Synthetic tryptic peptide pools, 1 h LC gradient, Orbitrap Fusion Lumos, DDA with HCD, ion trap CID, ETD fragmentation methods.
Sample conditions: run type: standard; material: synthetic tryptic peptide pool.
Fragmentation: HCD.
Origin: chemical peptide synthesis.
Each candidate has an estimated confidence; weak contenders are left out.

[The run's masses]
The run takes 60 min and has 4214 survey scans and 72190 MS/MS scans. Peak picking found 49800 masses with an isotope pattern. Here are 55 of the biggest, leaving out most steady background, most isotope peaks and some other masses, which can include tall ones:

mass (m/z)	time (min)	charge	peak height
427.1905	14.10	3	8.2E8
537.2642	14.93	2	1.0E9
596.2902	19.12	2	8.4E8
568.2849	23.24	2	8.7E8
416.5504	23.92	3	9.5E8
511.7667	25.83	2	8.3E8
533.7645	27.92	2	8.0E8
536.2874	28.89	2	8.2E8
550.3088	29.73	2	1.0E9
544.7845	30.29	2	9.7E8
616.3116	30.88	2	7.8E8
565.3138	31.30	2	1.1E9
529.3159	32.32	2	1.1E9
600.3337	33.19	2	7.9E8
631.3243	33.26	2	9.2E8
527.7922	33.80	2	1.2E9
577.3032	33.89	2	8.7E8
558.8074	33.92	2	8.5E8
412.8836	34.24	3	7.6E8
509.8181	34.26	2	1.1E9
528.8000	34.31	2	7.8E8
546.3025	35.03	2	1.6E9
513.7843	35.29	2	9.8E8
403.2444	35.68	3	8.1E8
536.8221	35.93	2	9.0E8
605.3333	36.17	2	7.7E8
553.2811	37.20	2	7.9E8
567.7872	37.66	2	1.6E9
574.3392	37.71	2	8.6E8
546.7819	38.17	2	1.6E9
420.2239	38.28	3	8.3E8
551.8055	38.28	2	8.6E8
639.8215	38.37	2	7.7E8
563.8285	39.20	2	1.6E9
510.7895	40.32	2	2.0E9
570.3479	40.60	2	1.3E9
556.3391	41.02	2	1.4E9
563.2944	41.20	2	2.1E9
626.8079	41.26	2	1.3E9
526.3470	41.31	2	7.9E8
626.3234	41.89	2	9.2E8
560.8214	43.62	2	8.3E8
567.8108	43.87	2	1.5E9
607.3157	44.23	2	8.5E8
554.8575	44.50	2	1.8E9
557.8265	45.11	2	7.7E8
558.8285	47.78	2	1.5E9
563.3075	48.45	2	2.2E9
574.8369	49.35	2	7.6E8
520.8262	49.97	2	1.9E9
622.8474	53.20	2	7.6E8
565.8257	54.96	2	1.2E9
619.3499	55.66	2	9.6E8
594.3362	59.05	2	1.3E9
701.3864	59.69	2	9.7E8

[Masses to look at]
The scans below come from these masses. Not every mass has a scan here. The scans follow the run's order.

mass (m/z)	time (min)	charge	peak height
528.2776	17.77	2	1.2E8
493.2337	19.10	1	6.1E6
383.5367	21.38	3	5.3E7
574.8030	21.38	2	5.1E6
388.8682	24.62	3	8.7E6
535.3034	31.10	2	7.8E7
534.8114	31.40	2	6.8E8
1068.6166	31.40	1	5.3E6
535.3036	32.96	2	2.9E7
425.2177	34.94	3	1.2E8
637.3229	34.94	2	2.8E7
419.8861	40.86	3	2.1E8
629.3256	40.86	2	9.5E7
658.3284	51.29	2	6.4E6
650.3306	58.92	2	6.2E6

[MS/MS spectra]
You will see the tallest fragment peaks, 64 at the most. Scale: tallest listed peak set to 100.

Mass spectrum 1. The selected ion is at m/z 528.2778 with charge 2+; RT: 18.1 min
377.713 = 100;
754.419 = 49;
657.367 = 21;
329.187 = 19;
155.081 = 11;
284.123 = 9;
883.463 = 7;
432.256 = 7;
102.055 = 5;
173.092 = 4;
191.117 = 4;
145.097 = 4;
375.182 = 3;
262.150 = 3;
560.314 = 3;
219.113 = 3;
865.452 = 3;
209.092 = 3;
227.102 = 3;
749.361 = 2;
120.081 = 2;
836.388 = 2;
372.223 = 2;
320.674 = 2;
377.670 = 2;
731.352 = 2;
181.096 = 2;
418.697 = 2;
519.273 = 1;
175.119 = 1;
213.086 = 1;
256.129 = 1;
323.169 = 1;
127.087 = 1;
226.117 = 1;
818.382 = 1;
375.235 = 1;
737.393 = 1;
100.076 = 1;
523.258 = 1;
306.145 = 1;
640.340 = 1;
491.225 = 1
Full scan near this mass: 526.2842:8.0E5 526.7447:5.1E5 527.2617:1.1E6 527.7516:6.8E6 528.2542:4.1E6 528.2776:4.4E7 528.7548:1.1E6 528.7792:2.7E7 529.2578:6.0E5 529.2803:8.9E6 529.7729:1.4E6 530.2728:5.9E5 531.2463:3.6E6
Fragment ions: {"immonium E": 102.055, "a2": 145.097, "b2-H2O": 155.081, "b2": 173.092, "y1": 175.119, "internal EP-H2O": 209.092, "internal PQ": 226.117, "internal EP": 227.102, "y2": 262.150, "b3-H2O": 284.123, "y6-NH3++": 320.674, "internal PPQ": 323.169, "y6++": 329.187, "y3": 375.235, "y7++": 377.713, "y4": 432.256, "precursor-H2O++": 519.273, "y5": 560.314, "y6-NH3": 640.340, "y6": 657.367, "y7-NH3": 737.393, "y7": 754.419, "y8-H2O": 865.452, "y8": 883.463}
Proposed peptide: ATEPPQGLSR (99%)

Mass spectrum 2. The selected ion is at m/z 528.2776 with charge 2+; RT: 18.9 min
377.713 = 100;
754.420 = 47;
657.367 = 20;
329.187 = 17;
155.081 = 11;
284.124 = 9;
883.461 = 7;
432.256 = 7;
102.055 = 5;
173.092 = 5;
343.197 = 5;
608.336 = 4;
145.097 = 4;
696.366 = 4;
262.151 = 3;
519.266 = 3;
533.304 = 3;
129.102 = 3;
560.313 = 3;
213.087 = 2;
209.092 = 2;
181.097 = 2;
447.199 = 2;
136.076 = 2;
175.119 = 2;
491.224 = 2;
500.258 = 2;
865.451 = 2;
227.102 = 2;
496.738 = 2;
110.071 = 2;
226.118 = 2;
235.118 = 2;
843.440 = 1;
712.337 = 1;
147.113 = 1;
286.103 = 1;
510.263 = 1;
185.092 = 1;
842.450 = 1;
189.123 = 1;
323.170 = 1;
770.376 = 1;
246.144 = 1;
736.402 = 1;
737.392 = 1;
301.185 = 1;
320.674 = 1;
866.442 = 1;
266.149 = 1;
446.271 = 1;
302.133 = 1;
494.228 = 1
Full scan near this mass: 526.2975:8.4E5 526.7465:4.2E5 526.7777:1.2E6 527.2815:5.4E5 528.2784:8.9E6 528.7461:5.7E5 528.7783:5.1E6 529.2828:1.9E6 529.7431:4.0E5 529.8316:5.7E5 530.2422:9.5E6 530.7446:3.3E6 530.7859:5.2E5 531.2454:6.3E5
The same precursor as scan 1. Shared peaks include that scan's y2, y4, y5, y6, y6++, y7, y7++ and y8.
Fragment ions: {"immonium E": 102.055, "a2": 145.097, "b2-H2O": 155.081, "b2": 173.092, "y1": 175.119, "internal EP-H2O": 209.092, "internal PQ": 226.118, "internal EP": 227.102, "y2": 262.151, "b3-H2O": 284.124, "b3": 302.133, "y6-NH3++": 320.674, "internal PPQ": 323.170, "y6++": 329.187, "y7++": 377.713, "y4": 432.256, "y5": 560.313, "y6": 657.367, "y7-H2O": 736.402, "y7-NH3": 737.392, "y7": 754.420, "y8-H2O": 865.451, "y8-NH3": 866.442, "y8": 883.461}
Proposed peptide: ATEPPQGLSR (99%)

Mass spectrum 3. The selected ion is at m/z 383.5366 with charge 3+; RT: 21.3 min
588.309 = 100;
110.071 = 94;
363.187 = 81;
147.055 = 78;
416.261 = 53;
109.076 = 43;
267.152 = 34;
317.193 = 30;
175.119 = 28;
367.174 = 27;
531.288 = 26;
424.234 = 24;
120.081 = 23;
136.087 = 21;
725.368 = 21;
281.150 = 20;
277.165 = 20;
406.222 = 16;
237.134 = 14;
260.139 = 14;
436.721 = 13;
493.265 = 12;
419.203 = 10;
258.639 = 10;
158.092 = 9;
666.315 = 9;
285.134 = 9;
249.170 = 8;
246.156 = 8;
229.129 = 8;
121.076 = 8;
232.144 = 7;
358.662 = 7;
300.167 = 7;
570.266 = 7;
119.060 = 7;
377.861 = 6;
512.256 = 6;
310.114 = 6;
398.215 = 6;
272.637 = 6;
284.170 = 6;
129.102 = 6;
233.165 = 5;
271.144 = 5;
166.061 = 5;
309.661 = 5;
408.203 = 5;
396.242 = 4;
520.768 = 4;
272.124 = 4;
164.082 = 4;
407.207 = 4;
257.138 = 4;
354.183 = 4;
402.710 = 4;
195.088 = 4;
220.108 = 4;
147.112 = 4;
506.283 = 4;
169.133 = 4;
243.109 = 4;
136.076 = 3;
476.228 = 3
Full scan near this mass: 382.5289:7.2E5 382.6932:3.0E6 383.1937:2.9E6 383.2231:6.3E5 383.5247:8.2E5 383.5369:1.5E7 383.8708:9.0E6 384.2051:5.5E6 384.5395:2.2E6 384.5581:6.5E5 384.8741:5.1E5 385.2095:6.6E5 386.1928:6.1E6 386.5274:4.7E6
Fragment ions: {"immonium H": 110.071, "immonium F": 120.081, "a1": 136.087, "y1-NH3": 158.092, "b1": 164.082, "y1": 175.119, "internal HG": 195.088, "y2-NH3": 229.129, "y2": 246.156, "a2": 249.170, "internal FH-CO": 257.138, "internal GDV": 272.124, "b2": 277.165, "b4++": 281.150, "internal FH": 285.134, "y3-NH3": 300.167, "b5++": 309.661, "internal HGD": 310.114, "y3": 317.193, "y7-H2O++": 354.183, "y7++": 363.187, "b6++": 367.174, "precursor-NH3+++": 377.861, "a3": 396.242, "internal LFH": 398.215, "b3-H2O": 406.222, "y4": 416.261, "b3": 424.234, "y8++": 436.721, "y9++": 493.265, "y5": 531.288, "y6": 588.309, "y7": 725.368}
Proposed peptide: [Delta:H(2)C(2)]-HLFHGDVAAR (85%); or other (15%)

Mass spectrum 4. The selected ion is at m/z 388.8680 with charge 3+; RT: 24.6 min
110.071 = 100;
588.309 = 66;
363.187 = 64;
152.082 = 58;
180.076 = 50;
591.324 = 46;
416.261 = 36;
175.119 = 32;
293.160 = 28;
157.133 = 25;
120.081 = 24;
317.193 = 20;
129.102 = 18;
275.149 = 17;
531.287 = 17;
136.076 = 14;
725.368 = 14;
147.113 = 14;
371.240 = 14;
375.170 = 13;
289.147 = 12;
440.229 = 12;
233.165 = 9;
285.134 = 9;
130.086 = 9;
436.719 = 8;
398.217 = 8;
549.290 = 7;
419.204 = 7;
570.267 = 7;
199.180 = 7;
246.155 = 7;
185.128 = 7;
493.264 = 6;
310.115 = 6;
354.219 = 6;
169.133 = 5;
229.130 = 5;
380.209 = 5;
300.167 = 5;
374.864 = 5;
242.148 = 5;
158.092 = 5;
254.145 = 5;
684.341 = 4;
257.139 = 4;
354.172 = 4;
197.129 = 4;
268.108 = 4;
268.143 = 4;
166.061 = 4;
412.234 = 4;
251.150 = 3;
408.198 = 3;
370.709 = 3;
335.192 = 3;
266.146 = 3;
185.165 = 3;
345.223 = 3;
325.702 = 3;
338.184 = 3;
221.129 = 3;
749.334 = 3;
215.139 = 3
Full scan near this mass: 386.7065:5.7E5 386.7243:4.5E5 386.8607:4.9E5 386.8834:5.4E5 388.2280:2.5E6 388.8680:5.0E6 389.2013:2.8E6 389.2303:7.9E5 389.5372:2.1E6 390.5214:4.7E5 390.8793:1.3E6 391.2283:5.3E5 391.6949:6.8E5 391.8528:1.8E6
Compared with scan 3, this peptide measures about 15.99 Da heavier. Shared peaks include that scan's y3, y4, y5, y6, y7, y7++, y8++ and y9++. Moved by the same mass, divided by the ion's charge: that scan's b1 to 180.076, b2 to 293.160, b3 to 440.229, b4++ to 289.147, b6++ to 375.170.
Fragment ions: {"immonium H": 110.071, "immonium F": 120.081, "a1": 152.082, "y1-NH3": 158.092, "y1": 175.119, "b1": 180.076, "y2-NH3": 229.130, "internal VAA": 242.148, "y2": 246.155, "y5-H2O++": 257.139, "y5++": 266.146, "b2-H2O": 275.149, "internal FH": 285.134, "b4++": 289.147, "b2": 293.160, "y3-NH3": 300.167, "internal HGD": 310.115, "y3": 317.193, "y7++": 363.187, "b6++": 375.170, "internal LFH": 398.217, "a3": 412.234, "y4": 416.261, "y8++": 436.719, "b3": 440.229, "y9++": 493.264, "y5": 531.287, "y6": 588.309, "y7": 725.368, "b6": 749.334}
Proposed peptide: [Acetyl]-HLFHGDVAAR (85%); or other (15%)

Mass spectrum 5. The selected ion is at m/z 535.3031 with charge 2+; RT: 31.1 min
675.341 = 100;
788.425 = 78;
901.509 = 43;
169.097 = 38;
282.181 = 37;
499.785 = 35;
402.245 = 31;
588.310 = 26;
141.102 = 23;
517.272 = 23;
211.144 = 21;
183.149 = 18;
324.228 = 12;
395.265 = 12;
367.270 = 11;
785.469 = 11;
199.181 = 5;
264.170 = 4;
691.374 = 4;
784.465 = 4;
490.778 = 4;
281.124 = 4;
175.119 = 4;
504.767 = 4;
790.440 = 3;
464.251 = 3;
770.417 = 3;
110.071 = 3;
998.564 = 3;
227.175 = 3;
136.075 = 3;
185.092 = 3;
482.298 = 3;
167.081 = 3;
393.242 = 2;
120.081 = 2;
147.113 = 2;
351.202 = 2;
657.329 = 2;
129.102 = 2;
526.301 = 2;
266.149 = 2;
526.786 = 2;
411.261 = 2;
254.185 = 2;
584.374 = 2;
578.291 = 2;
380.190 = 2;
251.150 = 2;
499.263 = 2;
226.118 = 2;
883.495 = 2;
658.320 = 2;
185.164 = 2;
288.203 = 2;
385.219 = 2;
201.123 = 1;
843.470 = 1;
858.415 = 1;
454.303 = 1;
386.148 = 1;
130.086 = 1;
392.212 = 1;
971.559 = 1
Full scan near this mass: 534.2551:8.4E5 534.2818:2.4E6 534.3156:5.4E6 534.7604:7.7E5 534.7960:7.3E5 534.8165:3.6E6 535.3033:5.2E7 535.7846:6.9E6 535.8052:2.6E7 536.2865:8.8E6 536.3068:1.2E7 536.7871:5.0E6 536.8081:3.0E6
Fragment ions: {"a2": 141.102, "b2": 169.097, "y1": 175.119, "internal PL-CO": 183.149, "internal LL-CO": 199.181, "internal LS": 201.123, "internal PL": 211.144, "internal LL": 227.175, "a3": 254.185, "b3-H2O": 264.170, "b3": 282.181, "y2": 288.203, "internal PLL": 324.228, "a4": 367.270, "y3-NH3": 385.219, "b4": 395.265, "y3": 402.245, "internal PLLS": 411.261, "a5": 454.303, "b5": 482.298, "y9-H2O++": 490.778, "y4-H2O": 499.263, "y9++": 499.785, "y4": 517.272, "precursor-H2O++": 526.301, "precursor-NH3++": 526.786, "y5": 588.310, "y6-H2O": 657.329, "y6-NH3": 658.320, "y6": 675.341, "y7-H2O": 770.417, "y7": 788.425, "y8-H2O": 883.495, "y8": 901.509, "y9": 998.564}
Proposed peptide: APLLSAN[Deamidated]NLR (99%)

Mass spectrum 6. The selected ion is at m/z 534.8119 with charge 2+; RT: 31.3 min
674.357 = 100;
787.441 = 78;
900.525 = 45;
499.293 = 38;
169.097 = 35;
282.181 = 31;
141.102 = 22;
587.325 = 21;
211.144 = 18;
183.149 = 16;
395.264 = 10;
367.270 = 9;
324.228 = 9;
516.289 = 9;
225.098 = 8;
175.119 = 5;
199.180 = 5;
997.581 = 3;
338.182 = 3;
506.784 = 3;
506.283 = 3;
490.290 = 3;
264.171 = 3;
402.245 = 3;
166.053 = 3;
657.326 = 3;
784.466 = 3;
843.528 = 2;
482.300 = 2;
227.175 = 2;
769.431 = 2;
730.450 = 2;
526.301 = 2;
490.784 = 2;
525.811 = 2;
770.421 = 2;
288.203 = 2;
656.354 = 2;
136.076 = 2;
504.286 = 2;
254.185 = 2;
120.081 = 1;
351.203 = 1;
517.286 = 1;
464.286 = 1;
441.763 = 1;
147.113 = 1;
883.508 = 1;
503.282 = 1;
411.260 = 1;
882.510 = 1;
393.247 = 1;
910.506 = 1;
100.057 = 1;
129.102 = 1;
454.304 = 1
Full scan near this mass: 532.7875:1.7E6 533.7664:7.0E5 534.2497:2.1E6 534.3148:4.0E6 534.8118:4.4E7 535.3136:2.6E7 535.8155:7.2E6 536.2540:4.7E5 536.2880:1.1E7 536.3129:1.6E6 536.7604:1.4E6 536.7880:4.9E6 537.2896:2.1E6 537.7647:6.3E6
Relative to scan 5, the neutral mass is about 0.98 Da lighter. Recurring here: that scan's b2, b3, b4, b5, y1, y2 and y3. Shifted by that mass: scan 5's y4 to 516.289, y5 to 587.325, y6 to 674.357, y7 to 787.441, y8 to 900.525.
Fragment ions: {"a2": 141.102, "b2": 169.097, "y1": 175.119, "internal PL-CO": 183.149, "internal LL-CO": 199.180, "internal PL": 211.144, "internal LL": 227.175, "a3": 254.185, "b3-H2O": 264.171, "b3": 282.181, "y2": 288.203, "internal PLL": 324.228, "a4": 367.270, "b4": 395.264, "y3": 402.245, "internal PLLS": 411.260, "y8-H2O++": 441.763, "a5": 454.304, "b5-H2O": 464.286, "b5": 482.300, "y9-H2O++": 490.290, "y9-NH3++": 490.784, "y9++": 499.293, "y4": 516.289, "y4 M+1": 517.286, "precursor-H2O++": 525.811, "precursor-NH3++": 526.301, "y5": 587.325, "y6-NH3": 657.326, "y6": 674.357, "y7-H2O": 769.431, "y7-NH3": 770.421, "y7": 787.441, "y8-H2O": 882.510, "y8-H2O M+1": 883.508, "y8": 900.525, "y9": 997.581}
Proposed peptide: APLLSANNLR (99%)

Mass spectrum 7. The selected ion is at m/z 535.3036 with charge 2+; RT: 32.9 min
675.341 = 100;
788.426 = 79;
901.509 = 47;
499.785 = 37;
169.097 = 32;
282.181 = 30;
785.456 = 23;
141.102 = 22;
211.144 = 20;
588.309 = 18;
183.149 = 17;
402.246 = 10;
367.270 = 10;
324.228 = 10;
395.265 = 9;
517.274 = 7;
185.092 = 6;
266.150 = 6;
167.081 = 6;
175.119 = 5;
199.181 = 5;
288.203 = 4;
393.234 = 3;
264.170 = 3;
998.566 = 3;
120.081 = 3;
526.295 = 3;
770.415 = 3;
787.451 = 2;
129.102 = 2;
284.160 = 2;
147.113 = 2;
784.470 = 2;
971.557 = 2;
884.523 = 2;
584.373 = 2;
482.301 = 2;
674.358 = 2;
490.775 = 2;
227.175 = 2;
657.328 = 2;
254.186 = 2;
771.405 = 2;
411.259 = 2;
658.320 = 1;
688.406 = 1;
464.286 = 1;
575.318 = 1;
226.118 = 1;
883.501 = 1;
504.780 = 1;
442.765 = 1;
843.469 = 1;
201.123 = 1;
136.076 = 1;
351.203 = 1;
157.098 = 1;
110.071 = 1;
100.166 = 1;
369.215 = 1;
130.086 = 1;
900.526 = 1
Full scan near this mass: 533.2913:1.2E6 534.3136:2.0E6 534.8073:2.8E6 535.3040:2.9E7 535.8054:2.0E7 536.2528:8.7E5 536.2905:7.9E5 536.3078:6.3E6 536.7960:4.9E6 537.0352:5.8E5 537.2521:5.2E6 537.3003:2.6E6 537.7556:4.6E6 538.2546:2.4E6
The same precursor as scan 5, but 2 min later. Shared peaks include that scan's y3, y4, y5, y6, y7, y8, y9 and y9++.
Fragment ions: {"a2": 141.102, "b2": 169.097, "y1": 175.119, "internal PL-CO": 183.149, "internal LL-CO": 199.181, "internal LS": 201.123, "internal PL": 211.144, "internal LL": 227.175, "a3": 254.186, "b3-H2O": 264.170, "b3": 282.181, "y2": 288.203, "internal PLL": 324.228, "a4": 367.270, "b4": 395.265, "y3": 402.246, "internal PLLS": 411.259, "b5-H2O": 464.286, "b5": 482.301, "y9-H2O++": 490.775, "y9++": 499.785, "y4": 517.274, "precursor-H2O++": 526.295, "y5": 588.309, "y6-H2O": 657.328, "y6-NH3": 658.320, "y6": 675.341, "y7-H2O": 770.415, "y7-NH3": 771.405, "y7": 788.426, "y8-H2O": 883.501, "y8": 901.509, "y9": 998.566}
Proposed peptide: APLLSAN[Deamidated]NLR (95%)

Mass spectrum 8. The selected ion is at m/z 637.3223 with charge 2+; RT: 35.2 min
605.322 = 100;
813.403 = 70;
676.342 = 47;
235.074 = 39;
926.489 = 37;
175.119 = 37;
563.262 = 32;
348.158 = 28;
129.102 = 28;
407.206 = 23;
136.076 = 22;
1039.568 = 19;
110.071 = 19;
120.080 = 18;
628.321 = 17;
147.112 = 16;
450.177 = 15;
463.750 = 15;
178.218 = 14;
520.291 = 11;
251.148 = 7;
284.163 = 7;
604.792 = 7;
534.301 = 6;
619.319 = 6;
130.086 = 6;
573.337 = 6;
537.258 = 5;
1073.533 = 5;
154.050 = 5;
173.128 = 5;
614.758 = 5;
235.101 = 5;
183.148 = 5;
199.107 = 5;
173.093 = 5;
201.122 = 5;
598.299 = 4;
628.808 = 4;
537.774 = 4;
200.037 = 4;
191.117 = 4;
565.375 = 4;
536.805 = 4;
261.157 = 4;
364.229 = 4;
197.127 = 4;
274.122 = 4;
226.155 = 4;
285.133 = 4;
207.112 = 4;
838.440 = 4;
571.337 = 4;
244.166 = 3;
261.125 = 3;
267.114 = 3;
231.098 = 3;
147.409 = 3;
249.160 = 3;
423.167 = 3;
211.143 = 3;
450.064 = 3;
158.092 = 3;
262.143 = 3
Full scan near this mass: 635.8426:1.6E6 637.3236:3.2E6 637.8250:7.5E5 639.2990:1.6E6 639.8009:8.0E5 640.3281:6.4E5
Fragment ions: {"immonium H": 110.071, "y1-NH3": 158.092, "y1": 175.119, "b2": 235.074, "internal LH": 251.148, "internal M[Oxidation]I": 261.125, "internal LC[Carbamidomethyl]": 274.122, "b3-CH4SO": 284.163, "b3": 348.158, "internal ILH": 364.229, "y6++": 407.206, "y3": 450.177, "y7++": 463.750, "y8++": 520.291, "b5-CH4SO": 534.301, "y4": 563.262, "b5": 598.299, "precursor-CH4SO++": 605.322, "precursor-H2O++": 628.321, "precursor-NH3++": 628.808, "y5": 676.342, "y6": 813.403, "y7": 926.489, "y8": 1039.568}
Proposed peptide: SM[Oxidation]ILHLLC[Carbamidomethyl]DR (99%)

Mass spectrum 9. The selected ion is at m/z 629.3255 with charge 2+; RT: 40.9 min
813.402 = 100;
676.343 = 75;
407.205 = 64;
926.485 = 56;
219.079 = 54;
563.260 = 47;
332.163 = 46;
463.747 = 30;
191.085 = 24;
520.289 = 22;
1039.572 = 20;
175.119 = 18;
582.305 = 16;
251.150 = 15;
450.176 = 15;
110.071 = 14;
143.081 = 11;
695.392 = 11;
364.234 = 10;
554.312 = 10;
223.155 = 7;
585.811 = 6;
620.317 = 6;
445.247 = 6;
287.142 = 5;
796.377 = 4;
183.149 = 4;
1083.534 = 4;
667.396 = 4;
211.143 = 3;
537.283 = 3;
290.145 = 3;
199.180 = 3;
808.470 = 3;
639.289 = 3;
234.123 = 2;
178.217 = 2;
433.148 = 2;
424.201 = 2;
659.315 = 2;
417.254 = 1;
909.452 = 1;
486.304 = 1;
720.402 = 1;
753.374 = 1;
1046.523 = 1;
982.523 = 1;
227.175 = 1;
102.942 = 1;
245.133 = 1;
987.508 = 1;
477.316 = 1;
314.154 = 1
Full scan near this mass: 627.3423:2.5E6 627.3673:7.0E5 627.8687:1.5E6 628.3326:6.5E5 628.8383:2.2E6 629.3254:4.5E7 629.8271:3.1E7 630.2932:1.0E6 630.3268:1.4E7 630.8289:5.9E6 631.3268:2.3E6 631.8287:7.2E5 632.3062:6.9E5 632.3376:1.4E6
Compared with scan 8, this peptide measures about 15.99 Da lighter. Shared peaks include scan 8's y4, y5, y6, y6++, y7, y7++, y8 and y8++. Moved by the same mass: that scan's b2 to 219.079, b3 to 332.163, b5 to 582.305.
Fragment ions: {"immonium H": 110.071, "y1": 175.119, "a2": 191.085, "internal IL-CO": 199.180, "b2": 219.079, "internal LH-CO": 223.155, "internal IL": 227.175, "internal MI": 245.133, "internal LH": 251.150, "y2": 290.145, "b3-H2O": 314.154, "b3": 332.163, "internal ILH": 364.234, "y6++": 407.205, "a4": 417.254, "y3-NH3": 433.148, "b4": 445.247, "y3": 450.176, "y7++": 463.747, "internal ILHL": 477.316, "y8++": 520.289, "a5": 554.312, "y4": 563.260, "b5": 582.305, "y9++": 585.811, "precursor-H2O++": 620.317, "y5-NH3": 659.315, "a6": 667.396, "y5": 676.343, "b6": 695.392, "y6-NH3": 796.377, "b7": 808.470, "y6": 813.402, "y7-NH3": 909.452, "y7": 926.485, "y8": 1039.572, "b9": 1083.534}
Proposed peptide: SMILHLLC[Carbamidomethyl]DR (99%)

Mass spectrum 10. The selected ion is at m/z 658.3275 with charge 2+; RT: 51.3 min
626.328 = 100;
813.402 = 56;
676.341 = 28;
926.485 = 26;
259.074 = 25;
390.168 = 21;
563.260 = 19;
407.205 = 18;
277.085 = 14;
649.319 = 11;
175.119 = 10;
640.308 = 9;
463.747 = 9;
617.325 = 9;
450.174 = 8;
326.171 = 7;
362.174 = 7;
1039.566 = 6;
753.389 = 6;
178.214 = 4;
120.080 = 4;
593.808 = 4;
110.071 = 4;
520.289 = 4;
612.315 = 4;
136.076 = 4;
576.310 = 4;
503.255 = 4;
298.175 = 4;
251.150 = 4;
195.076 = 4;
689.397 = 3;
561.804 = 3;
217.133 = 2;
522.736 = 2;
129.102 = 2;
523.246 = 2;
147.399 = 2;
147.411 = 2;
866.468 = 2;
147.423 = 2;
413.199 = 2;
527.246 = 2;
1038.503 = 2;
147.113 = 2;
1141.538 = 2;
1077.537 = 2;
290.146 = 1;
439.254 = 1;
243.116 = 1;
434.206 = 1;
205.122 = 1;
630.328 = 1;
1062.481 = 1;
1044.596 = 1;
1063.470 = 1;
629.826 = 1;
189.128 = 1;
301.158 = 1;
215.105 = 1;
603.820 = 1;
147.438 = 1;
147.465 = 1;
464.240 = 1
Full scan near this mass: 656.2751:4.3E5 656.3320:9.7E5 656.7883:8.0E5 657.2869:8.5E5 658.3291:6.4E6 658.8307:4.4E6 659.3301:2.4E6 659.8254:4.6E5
Relative to scan 8, this peptide measures about 42.01 Da heavier. Shared peaks include scan 8's y4, y5, y6, y6++, y7, y7++, y8 and y8++. Moved by the same mass: that scan's b2 to 277.085, b3 to 390.168, b5 to 640.308.
Fragment ions: {"immonium H": 110.071, "y1": 175.119, "internal LH": 251.150, "b2-H2O": 259.074, "b2": 277.085, "y2": 290.146, "b3-CH4SO": 326.171, "a3": 362.174, "b3": 390.168, "y6++": 407.205, "b4-CH4SO": 439.254, "y3": 450.174, "y7++": 463.747, "b4": 503.255, "y8++": 520.289, "y9-CH4SO++": 561.804, "y4": 563.260, "b5-CH4SO": 576.310, "y9++": 593.808, "a5": 612.315, "precursor-CH4SO++": 626.328, "b5": 640.308, "precursor-H2O++": 649.319, "y5": 676.341, "b6-CH4SO": 689.397, "b6": 753.389, "y6": 813.402, "y7": 926.485, "y8": 1039.566, "b9-CH4SO": 1077.537, "b9": 1141.538}
Proposed peptide: [Acetyl]-SM[Oxidation]ILHLLC[Carbamidomethyl]DR (90%)

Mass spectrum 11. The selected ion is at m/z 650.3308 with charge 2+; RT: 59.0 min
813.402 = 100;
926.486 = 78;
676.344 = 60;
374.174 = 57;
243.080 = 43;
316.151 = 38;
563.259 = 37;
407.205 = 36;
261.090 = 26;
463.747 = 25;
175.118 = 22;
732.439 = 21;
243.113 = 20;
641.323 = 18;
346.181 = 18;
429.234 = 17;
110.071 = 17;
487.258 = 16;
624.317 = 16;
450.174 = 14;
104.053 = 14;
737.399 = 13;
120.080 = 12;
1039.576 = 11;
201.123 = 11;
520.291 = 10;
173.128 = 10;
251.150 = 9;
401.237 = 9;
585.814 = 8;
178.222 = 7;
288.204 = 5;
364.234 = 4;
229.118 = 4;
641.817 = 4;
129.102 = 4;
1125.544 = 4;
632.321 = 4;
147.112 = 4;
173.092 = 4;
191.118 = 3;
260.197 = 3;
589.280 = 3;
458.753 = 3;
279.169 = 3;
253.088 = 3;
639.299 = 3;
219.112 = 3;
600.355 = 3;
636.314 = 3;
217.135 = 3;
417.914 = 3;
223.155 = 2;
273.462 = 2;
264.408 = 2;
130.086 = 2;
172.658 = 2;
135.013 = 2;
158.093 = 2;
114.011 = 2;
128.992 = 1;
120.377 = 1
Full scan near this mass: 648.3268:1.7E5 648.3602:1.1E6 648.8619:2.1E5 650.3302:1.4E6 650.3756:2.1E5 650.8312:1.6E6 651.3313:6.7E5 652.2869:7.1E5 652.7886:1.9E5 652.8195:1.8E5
Relative to scan 10, the neutral mass is about 15.99 Da lighter. Recurring here: that scan's y4, y5, y6, y6++, y7, y7++, y8 and y8++. Shifted by that mass: that scan's b2 to 261.090, b3 to 374.174, b4 to 487.258, b5 to 624.317, b6 to 737.399.
Fragment ions: {"immonium M": 104.053, "immonium H": 110.071, "y1-NH3": 158.093, "y1": 175.118, "internal LH-CO": 223.155, "b2-H2O": 243.080, "internal LH": 251.150, "b2": 261.090, "a3": 346.181, "internal ILH": 364.234, "b3": 374.174, "y6++": 407.205, "y3": 450.174, "y7++": 463.747, "b4": 487.258, "y8++": 520.291, "y4": 563.259, "y9++": 585.814, "b5": 624.317, "precursor-H2O++": 641.323, "precursor-NH3++": 641.817, "y5": 676.344, "b6": 737.399, "y6": 813.402, "y7": 926.486, "y8": 1039.576, "b9": 1125.544}
Proposed peptide: [Acetyl]-SMILHLLC[Carbamidomethyl]DR (90%)

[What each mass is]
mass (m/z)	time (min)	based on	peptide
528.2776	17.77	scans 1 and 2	ATEPPQGLSR
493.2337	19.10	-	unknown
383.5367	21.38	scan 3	[Delta:H(2)C(2)]-HLFHGDVAAR
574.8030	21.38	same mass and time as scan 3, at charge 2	[Delta:H(2)C(2)]-HLFHGDVAAR
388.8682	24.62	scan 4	[Acetyl]-HLFHGDVAAR
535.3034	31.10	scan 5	APLLSAN[Deamidated]NLR
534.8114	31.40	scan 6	APLLSANNLR
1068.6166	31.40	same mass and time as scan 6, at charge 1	APLLSANNLR
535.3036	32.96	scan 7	APLLSAN[Deamidated]NLR
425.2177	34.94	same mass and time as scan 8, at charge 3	SM[Oxidation]ILHLLC[Carbamidomethyl]DR
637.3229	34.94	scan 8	SM[Oxidation]ILHLLC[Carbamidomethyl]DR
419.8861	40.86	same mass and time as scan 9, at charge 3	SMILHLLC[Carbamidomethyl]DR
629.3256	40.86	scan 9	SMILHLLC[Carbamidomethyl]DR
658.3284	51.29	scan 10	[Acetyl]-SM[Oxidation]ILHLLC[Carbamidomethyl]DR
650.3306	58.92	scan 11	[Acetyl]-SMILHLLC[Carbamidomethyl]DR